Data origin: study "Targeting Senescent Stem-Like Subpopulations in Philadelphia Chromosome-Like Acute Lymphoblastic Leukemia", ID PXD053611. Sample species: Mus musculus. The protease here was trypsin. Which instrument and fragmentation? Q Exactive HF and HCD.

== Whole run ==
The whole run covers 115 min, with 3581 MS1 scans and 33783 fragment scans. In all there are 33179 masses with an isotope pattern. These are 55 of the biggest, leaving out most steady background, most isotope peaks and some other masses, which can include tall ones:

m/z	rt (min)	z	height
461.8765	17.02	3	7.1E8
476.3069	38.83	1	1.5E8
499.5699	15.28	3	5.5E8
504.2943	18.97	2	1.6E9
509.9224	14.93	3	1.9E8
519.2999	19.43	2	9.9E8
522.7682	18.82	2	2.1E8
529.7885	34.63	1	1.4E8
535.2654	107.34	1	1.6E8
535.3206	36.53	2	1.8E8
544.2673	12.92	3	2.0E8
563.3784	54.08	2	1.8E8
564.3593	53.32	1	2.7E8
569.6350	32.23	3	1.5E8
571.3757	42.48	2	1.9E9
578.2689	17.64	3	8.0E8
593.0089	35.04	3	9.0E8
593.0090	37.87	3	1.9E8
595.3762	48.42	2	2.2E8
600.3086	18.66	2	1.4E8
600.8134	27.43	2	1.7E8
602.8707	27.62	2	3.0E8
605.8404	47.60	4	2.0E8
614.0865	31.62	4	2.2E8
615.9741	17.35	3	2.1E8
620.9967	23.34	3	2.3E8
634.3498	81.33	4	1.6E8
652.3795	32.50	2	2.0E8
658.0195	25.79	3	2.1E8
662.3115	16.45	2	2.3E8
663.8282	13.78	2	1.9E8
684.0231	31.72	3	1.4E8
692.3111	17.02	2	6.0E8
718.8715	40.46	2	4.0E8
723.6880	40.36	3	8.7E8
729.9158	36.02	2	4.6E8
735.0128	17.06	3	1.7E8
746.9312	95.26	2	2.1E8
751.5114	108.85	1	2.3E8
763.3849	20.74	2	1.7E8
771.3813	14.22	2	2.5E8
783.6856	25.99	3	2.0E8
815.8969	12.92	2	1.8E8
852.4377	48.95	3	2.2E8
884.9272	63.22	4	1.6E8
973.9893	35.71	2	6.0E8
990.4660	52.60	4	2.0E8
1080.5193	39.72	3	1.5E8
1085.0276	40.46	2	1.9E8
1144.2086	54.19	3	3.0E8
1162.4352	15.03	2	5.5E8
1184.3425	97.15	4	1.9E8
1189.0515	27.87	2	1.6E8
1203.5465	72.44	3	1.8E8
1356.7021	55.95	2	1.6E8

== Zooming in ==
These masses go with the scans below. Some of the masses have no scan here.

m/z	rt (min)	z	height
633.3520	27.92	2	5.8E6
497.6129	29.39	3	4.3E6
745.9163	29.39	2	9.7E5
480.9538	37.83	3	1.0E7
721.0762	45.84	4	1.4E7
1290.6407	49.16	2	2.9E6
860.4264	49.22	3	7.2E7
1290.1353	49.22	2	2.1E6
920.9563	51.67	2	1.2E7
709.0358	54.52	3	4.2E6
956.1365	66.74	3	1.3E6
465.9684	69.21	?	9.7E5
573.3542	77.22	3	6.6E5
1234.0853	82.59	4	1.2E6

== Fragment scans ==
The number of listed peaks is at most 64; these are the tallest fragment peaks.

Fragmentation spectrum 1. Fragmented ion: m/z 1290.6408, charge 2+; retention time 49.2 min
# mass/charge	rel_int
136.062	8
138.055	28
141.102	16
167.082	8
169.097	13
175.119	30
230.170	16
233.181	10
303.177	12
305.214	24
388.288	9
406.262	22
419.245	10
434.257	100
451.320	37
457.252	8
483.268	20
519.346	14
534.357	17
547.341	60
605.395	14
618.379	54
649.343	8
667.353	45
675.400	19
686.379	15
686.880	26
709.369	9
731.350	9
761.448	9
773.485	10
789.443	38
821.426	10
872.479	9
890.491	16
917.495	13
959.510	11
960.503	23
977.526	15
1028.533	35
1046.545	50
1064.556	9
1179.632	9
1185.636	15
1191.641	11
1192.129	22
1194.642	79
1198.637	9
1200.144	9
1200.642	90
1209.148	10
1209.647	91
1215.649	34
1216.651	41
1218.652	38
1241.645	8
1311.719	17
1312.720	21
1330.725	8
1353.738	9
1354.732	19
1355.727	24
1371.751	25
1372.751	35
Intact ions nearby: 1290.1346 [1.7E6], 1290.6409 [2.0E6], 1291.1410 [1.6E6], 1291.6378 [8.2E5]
Candidate sequences:
1. (tmtpro)-ELAGNTSSPPLS(ph)PGRPSPM(ox)QR picked at isotope +1 (60%)
2. (tmtpro)-ELAGNTSSPPLSPGRPS(ph)PM(ox)QR picked at isotope +1 (25%)
3. something unlisted (15%)
Positional isomers that this scan does not fully resolve.
Ions assigned (first sequence):
m/z 175.119: y_1
m/z 303.177: y_2
m/z 731.350: y_6
m/z 434.257: b_1
m/z 547.341: b_2
m/z 618.379: b_3
m/z 675.400: b_4
m/z 789.443: b_5
m/z 890.491: b_6
m/z 977.526: b_7
m/z 1064.556: b_8
m/z 1371.751: b_11
m/z 483.268: y_4-64
m/z 667.353: y_6-64
m/z 709.369: y_13-98^2+
m/z 872.479: b_6-18
m/z 959.510: b_7-18
m/z 960.503: b_7-17
m/z 1046.545: b_8-18
m/z 1241.645: b_10-17
m/z 1353.738: b_11-18
m/z 406.262: a_1
m/z 519.346: a_2
m/z 761.448: a_5
m/z 305.214: whole tag
m/z 1354.732: b_11-18 M+1
m/z 1355.727: b_11-18 M+2
m/z 1372.751: b_11 M+1

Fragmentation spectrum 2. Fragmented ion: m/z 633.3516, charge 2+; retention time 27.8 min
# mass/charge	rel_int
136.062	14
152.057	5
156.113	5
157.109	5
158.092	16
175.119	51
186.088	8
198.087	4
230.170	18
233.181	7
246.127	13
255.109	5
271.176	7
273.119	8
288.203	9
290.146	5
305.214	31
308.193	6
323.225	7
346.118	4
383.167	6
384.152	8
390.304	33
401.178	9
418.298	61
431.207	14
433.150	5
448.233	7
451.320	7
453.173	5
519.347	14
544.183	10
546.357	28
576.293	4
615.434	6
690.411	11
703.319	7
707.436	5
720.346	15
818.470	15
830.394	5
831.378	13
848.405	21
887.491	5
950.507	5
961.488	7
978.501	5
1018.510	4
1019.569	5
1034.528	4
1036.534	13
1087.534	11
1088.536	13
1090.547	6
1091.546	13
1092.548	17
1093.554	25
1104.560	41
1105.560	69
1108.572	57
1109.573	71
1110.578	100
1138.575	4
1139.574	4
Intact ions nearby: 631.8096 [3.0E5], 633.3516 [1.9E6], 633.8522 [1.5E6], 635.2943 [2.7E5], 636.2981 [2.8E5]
Candidate sequences:
1. (tmtpro)-IQSGQC(cam)LR (99%)
Ions assigned:
m/z 175.119: y_1
m/z 288.203: y_2
m/z 448.233: y_3
m/z 576.293: y_4
m/z 720.346: y_6
m/z 848.405: y_7
m/z 418.298: b_1
m/z 546.357: b_2
m/z 690.411: b_4
m/z 818.470: b_5
m/z 978.501: b_6
m/z 157.109: y_1-18
m/z 158.092: y_1-17
m/z 271.176: y_2-17
m/z 431.207: y_3-17
m/z 703.319: y_6-17
m/z 830.394: y_7-18
m/z 831.378: y_7-17
m/z 390.304: a_1
m/z 950.507: a_6
m/z 255.109: QSG-18 internal
m/z 273.119: QSG internal
m/z 346.118: GQC(cam) internal
m/z 401.178: QSGQ internal
m/z 433.150: SGQC(cam) internal
m/z 305.214: whole tag

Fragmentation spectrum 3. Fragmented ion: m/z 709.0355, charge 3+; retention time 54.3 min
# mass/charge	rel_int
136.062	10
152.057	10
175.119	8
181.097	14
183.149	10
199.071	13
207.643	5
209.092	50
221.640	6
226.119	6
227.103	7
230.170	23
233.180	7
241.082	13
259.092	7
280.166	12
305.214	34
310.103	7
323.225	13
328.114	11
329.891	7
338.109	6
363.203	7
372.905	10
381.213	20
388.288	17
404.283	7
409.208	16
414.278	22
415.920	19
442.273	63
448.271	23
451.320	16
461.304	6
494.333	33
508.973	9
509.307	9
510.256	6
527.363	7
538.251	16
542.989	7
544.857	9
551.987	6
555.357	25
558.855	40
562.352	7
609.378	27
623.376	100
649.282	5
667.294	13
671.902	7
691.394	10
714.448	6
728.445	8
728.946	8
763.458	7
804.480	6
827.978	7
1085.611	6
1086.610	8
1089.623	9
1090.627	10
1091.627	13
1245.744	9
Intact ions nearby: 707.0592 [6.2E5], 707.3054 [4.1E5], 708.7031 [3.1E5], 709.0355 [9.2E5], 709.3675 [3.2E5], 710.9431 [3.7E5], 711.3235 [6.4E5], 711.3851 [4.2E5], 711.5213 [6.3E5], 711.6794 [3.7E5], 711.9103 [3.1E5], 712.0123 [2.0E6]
Candidate sequences:
1. (tmtpro)-HIK(tmtpro)EEPLS(ph)EEEP (90%)
Ions assigned:
m/z 442.273: b_1
m/z 221.640: b_1^2+
m/z 555.357: b_2
m/z 494.333: b_3^2+
m/z 558.855: b_4^2+
m/z 1245.744: b_5
m/z 623.376: b_5^2+
m/z 671.902: b_6^2+
m/z 728.445: b_7^2+
m/z 227.103: y_2-18
m/z 414.278: a_1
m/z 527.363: a_2
m/z 691.394: K(tmtpro)EE internal
m/z 804.480: IK(tmtpro)EE internal
m/z 305.214: whole tag
m/z 728.946: b_7^2+ M+1

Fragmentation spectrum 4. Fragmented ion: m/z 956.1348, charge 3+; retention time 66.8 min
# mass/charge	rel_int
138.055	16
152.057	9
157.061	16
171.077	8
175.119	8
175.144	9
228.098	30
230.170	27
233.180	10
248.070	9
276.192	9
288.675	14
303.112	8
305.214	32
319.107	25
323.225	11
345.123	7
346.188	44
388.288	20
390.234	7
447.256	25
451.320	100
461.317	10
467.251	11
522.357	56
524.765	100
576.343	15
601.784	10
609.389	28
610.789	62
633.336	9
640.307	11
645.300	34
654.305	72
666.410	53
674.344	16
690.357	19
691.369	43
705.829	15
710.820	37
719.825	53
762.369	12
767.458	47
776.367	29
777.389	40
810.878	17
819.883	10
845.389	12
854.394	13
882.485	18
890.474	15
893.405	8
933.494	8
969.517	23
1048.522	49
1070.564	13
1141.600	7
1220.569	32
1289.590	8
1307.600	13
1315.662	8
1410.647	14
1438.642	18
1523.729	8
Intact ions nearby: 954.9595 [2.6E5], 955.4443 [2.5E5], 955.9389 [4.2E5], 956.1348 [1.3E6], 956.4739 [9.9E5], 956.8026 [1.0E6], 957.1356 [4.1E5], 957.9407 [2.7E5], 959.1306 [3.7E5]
Candidate sequences:
1. (tmtpro)-RDDIEDGDSMISSATSDTGSAK(tmtpro) (99%)
Ions assigned:
m/z 451.320: y_1
m/z 522.357: y_2
m/z 609.389: y_3
m/z 666.410: y_4
m/z 767.458: y_5
m/z 882.485: y_6
m/z 969.517: y_7
m/z 1070.564: y_8
m/z 1141.600: y_9
m/z 1315.662: y_11
m/z 461.317: b_1
m/z 576.343: b_2
m/z 288.675: b_2^2+
m/z 691.369: b_3
m/z 346.188: b_3^2+
m/z 933.494: b_5
m/z 467.251: b_5^2+
m/z 1048.522: b_6
m/z 524.765: b_6^2+
m/z 1220.569: b_8
m/z 610.789: b_8^2+
m/z 1307.600: b_9
m/z 654.305: b_9^2+
m/z 1438.642: b_10
m/z 719.825: b_10^2+
m/z 776.367: b_11^2+
m/z 819.883: b_12^2+
m/z 674.344: b_3-17
m/z 601.784: b_8-18^2+
m/z 1289.590: b_9-18
m/z 645.300: b_9-18^2+
m/z 710.820: b_10-18^2+
m/z 810.878: b_12-18^2+
m/z 854.394: b_13-18^2+
m/z 1410.647: a_10
m/z 305.214: whole tag

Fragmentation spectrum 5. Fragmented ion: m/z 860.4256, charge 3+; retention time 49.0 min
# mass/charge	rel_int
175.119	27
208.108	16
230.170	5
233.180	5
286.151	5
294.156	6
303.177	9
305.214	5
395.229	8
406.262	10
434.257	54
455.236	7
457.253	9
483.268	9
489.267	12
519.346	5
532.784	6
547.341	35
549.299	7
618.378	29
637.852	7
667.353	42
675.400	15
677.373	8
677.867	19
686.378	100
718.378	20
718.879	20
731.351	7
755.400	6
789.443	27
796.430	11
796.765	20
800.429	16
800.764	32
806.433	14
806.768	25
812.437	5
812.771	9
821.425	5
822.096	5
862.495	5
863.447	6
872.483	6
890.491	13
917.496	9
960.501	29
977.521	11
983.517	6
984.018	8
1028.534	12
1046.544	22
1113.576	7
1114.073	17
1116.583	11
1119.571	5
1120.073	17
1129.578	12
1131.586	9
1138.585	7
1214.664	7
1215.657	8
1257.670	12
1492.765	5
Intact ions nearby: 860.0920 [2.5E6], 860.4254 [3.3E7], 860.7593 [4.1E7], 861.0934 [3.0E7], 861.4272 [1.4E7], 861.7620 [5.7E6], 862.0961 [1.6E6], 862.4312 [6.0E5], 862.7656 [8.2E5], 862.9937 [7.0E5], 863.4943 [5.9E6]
Candidate sequences:
1. (tmtpro)-ELAGNTSS(ph)PPLSPGRPSPM(ox)QR (95%)
Ions assigned:
m/z 175.119: y_1
m/z 303.177: y_2
m/z 731.351: y_6
m/z 718.378: y_13^2+
m/z 434.257: b_1
m/z 547.341: b_2
m/z 618.378: b_3
m/z 675.400: b_4
m/z 789.443: b_5
m/z 890.491: b_6
m/z 977.521: b_7
m/z 286.151: y_2-17
m/z 483.268: y_4-64
m/z 667.353: y_6-64
m/z 686.378: y_13-64^2+
m/z 872.483: b_6-18
m/z 960.501: b_7-17
m/z 1046.544: b_8-98
m/z 406.262: a_1
m/z 519.346: a_2
m/z 862.495: a_6
m/z 395.229: PPLS internal
m/z 549.299: PPLSPG internal
m/z 305.214: whole tag
m/z 718.879: y_13^2+ M+1

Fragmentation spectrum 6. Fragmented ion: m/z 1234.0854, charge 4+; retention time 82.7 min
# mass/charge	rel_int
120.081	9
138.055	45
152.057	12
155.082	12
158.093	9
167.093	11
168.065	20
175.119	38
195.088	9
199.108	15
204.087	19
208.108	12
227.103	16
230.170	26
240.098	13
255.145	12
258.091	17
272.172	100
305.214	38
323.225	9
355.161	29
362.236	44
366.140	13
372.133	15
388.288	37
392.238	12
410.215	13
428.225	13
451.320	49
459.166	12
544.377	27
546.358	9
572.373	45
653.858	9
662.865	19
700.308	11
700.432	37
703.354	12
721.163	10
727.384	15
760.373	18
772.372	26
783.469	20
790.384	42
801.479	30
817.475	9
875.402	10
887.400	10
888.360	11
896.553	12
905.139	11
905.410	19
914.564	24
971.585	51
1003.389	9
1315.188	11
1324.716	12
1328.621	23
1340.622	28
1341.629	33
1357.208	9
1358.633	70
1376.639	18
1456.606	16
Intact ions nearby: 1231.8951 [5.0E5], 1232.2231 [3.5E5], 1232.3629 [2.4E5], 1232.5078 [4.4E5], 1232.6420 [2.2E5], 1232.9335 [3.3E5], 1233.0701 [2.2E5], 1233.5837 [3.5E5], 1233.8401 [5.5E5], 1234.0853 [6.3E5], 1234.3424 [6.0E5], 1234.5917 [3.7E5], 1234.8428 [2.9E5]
Candidate sequences:
1. (tmtpro)-GPIQTLGHTDESASDK(tmtpro)GPTQM(ox)PC(cam)NSLQPEQVDSFQSS(ph)PR picked at isotope +2 (75%)
2. (tmtpro)-GPIQTLGHTDESASDK(tmtpro)GPTQM(ox)PC(cam)NSLQPEQVDSFQS(ph)SPR picked at isotope +2 (10%)
3. something unlisted (15%)
Positional isomers that this scan does not fully resolve.
Ions assigned (first sequence):
m/z 175.119: y_1
m/z 272.172: y_2
m/z 888.360: y_7
m/z 1003.389: y_8
m/z 1456.606: y_12
m/z 362.236: b_1
m/z 572.373: b_3
m/z 700.432: b_4
m/z 801.479: b_5
m/z 914.564: b_6
m/z 971.585: b_7
m/z 1324.716: b_10
m/z 662.865: b_10^2+
m/z 727.384: b_11^2+
m/z 1315.188: b_20^2+
m/z 158.093: y_1-17
m/z 255.145: y_2-17
m/z 428.225: y_4-98
m/z 703.354: y_6-98
m/z 790.384: y_7-98
m/z 905.410: y_8-98
m/z 1358.633: y_12-98
m/z 783.469: b_5-18
m/z 896.553: b_6-18
m/z 653.858: b_10-18^2+
m/z 544.377: a_3
m/z 155.082: GP internal
m/z 167.093: GH-28 internal
m/z 195.088: GH internal
m/z 199.108: PT internal
m/z 227.103: PE internal
m/z 258.091: PC(cam) internal
m/z 355.161: QPE internal
m/z 372.133: PC(cam)N internal
m/z 459.166: PC(cam)NS internal
m/z 700.308: PC(cam)NSLQ internal
m/z 120.081: imm F
m/z 305.214: whole tag

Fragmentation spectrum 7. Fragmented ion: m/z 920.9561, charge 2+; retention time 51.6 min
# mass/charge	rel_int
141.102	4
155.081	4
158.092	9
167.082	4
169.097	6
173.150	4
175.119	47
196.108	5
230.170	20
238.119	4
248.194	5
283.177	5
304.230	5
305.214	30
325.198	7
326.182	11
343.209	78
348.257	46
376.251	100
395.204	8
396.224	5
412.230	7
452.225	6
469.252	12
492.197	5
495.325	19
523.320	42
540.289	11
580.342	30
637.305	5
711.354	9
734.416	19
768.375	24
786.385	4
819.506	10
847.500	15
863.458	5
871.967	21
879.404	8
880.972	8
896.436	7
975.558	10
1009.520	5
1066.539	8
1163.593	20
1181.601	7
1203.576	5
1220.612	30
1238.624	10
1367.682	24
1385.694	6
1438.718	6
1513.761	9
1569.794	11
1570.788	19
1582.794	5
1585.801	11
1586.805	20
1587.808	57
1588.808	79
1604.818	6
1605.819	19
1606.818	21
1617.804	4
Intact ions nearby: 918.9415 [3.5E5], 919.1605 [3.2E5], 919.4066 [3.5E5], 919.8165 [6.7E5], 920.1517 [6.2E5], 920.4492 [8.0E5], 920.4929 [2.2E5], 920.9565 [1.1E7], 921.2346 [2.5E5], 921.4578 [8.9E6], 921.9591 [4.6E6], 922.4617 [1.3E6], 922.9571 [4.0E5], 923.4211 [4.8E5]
Candidate sequences:
1. (tmtpro)-AFGPGLQGGNAGS(ph)PAR (99%)
Ions assigned:
m/z 175.119: y_1
m/z 343.209: y_3
m/z 376.251: b_1
m/z 523.320: b_2
m/z 580.342: b_3
m/z 734.416: b_5
m/z 847.500: b_6
m/z 975.558: b_7
m/z 158.092: y_1-17
m/z 325.198: y_3-18
m/z 326.182: y_3-17
m/z 412.230: y_4-98
m/z 492.197: y_4-18
m/z 469.252: y_5-98
m/z 540.289: y_6-98
m/z 711.354: y_8-98
m/z 768.375: y_9-98
m/z 896.436: y_10-98
m/z 1009.520: y_11-98
m/z 1066.539: y_12-98
m/z 1163.593: y_13-98
m/z 1220.612: y_14-98
m/z 1367.682: y_15-98
m/z 348.257: a_1
m/z 495.325: a_2
m/z 819.506: a_6
m/z 871.967: precursor-98^2+
m/z 141.102: PA-28 internal
m/z 155.081: GP internal
m/z 169.097: PA internal
m/z 396.224: PGLQ internal
m/z 305.214: whole tag

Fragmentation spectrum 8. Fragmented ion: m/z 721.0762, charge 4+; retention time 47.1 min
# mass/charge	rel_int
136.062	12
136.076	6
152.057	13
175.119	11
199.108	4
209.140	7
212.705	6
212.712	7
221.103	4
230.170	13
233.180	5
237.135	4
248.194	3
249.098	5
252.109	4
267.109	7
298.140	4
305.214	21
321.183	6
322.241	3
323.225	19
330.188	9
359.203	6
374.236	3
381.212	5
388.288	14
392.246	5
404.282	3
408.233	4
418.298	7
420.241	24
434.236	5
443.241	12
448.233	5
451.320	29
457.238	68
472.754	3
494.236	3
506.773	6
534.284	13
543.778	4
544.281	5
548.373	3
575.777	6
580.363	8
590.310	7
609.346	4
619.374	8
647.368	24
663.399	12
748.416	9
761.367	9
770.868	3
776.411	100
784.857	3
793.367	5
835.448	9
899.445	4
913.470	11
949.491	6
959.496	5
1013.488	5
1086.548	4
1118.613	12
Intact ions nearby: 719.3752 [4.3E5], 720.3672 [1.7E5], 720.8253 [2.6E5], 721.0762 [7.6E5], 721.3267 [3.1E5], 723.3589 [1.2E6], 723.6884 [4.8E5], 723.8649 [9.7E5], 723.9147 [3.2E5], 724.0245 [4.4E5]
Candidate sequences: unidentified

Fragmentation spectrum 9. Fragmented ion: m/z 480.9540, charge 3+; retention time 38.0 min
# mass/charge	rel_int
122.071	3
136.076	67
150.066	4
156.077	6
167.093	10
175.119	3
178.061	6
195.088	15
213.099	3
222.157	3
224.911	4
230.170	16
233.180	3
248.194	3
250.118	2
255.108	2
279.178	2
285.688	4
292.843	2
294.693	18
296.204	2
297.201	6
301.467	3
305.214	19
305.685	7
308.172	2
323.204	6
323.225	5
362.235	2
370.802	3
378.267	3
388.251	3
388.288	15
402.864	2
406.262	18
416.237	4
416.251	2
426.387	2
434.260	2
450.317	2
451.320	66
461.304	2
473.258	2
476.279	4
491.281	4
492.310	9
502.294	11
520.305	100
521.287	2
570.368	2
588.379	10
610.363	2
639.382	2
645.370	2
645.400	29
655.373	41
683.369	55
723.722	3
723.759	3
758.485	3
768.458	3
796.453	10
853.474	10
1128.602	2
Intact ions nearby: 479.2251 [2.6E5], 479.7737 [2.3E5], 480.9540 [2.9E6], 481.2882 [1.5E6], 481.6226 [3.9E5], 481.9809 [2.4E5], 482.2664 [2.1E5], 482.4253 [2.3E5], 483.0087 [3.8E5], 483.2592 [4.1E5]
Candidate sequences:
1. (tmtpro)-TNYIGHK(tmtpro) (99%)
Ions assigned:
m/z 451.320: y_1
m/z 588.379: y_2
m/z 294.693: y_2^2+
m/z 645.400: y_3
m/z 323.204: y_3^2+
m/z 758.485: y_4
m/z 406.262: b_1
m/z 520.305: b_2
m/z 683.369: b_3
m/z 796.453: b_4
m/z 853.474: b_5
m/z 570.368: y_2-18
m/z 502.294: b_2-18
m/z 378.267: a_1
m/z 492.310: a_2
m/z 655.373: a_3
m/z 768.458: a_4
m/z 167.093: GH-28 internal
m/z 195.088: GH internal
m/z 308.172: IGH internal
m/z 136.076: imm Y
m/z 305.214: whole tag

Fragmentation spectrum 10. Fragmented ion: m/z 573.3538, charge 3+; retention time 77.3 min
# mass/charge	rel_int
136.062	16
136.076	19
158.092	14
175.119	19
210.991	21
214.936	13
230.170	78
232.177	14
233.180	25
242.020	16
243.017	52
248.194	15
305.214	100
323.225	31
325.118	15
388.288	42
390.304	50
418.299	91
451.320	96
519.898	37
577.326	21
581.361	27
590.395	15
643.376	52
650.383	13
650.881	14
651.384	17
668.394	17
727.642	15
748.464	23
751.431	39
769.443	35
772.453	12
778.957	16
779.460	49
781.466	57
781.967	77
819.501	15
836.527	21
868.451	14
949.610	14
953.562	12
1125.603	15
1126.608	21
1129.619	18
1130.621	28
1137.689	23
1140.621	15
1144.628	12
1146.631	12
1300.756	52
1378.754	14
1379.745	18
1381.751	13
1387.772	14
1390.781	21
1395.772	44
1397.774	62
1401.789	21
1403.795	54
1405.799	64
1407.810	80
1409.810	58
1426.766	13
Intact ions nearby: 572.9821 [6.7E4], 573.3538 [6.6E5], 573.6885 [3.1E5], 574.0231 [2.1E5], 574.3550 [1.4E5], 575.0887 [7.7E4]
Candidate sequences:
1. (tmtpro)-IYSTLAGTRK(tmtpro) (99%)
Ions assigned:
m/z 451.320: y_1
m/z 836.527: y_5
m/z 949.610: y_6
m/z 1137.689: y_8
m/z 1300.756: y_9
m/z 650.881: y_9^2+
m/z 418.299: b_1
m/z 581.361: b_2
m/z 668.394: b_3
m/z 769.443: b_4
m/z 953.562: b_6
m/z 590.395: y_2-17
m/z 748.464: y_4-17
m/z 819.501: y_5-17
m/z 650.383: b_3-18
m/z 751.431: b_4-18
m/z 390.304: a_1
m/z 136.076: imm Y
m/z 305.214: whole tag
m/z 651.384: y_9^2+ M+1

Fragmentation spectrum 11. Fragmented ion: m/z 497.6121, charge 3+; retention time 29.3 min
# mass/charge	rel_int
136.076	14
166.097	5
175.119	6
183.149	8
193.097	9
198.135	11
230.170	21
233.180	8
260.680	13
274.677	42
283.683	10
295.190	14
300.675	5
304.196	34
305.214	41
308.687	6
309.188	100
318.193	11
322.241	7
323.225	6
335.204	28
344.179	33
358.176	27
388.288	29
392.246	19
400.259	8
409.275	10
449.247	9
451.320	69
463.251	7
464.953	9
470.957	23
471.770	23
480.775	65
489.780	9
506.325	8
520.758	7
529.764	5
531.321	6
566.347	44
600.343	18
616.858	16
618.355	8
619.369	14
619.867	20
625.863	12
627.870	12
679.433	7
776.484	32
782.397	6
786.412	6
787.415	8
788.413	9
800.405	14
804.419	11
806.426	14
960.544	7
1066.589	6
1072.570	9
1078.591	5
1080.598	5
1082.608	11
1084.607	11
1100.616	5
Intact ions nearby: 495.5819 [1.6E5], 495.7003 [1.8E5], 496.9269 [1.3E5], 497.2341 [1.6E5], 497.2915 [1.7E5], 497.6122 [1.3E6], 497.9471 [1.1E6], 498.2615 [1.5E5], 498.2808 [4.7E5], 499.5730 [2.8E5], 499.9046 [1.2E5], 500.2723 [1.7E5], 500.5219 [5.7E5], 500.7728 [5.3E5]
Candidate sequences:
1. (tmtpro)-SRS(ph)PLDK(tmtpro) (99%)
Ions assigned:
m/z 451.320: y_1
m/z 566.347: y_2
m/z 679.433: y_3
m/z 776.484: y_4
m/z 392.246: b_1
m/z 274.677: b_2^2+
m/z 358.176: b_3^2+
m/z 520.758: b_6^2+
m/z 531.321: b_2-17
m/z 309.188: b_3-98^2+
m/z 471.770: b_6-98^2+
m/z 464.953: precursor-98^3+
m/z 305.214: whole tag

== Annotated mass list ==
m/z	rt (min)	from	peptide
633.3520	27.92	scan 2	(tmtpro)-IQSGQC(cam)LR
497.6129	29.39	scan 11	(tmtpro)-SRS(ph)PLDK(tmtpro)
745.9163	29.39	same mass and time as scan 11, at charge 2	(tmtpro)-SRS(ph)PLDK(tmtpro)
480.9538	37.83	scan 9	(tmtpro)-TNYIGHK(tmtpro)
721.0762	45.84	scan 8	unlabelled
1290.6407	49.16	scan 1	(tmtpro)-ELAGNTSSPPLS(ph)PGRPSPM(ox)QR picked at isotope +1 (site uncertain)
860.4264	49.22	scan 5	(tmtpro)-ELAGNTSS(ph)PPLSPGRPSPM(ox)QR
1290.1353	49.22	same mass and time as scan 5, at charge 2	(tmtpro)-ELAGNTSS(ph)PPLSPGRPSPM(ox)QR
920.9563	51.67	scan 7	(tmtpro)-AFGPGLQGGNAGS(ph)PAR
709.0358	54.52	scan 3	(tmtpro)-HIK(tmtpro)EEPLS(ph)EEEP
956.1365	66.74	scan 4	(tmtpro)-RDDIEDGDSMISSATSDTGSAK(tmtpro)
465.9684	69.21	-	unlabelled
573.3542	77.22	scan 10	(tmtpro)-IYSTLAGTRK(tmtpro)
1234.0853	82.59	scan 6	(tmtpro)-GPIQTLGHTDESASDK(tmtpro)GPTQM(ox)PC(cam)NSLQPEQVDSFQSS(ph)PR picked at isotope +2 (site uncertain)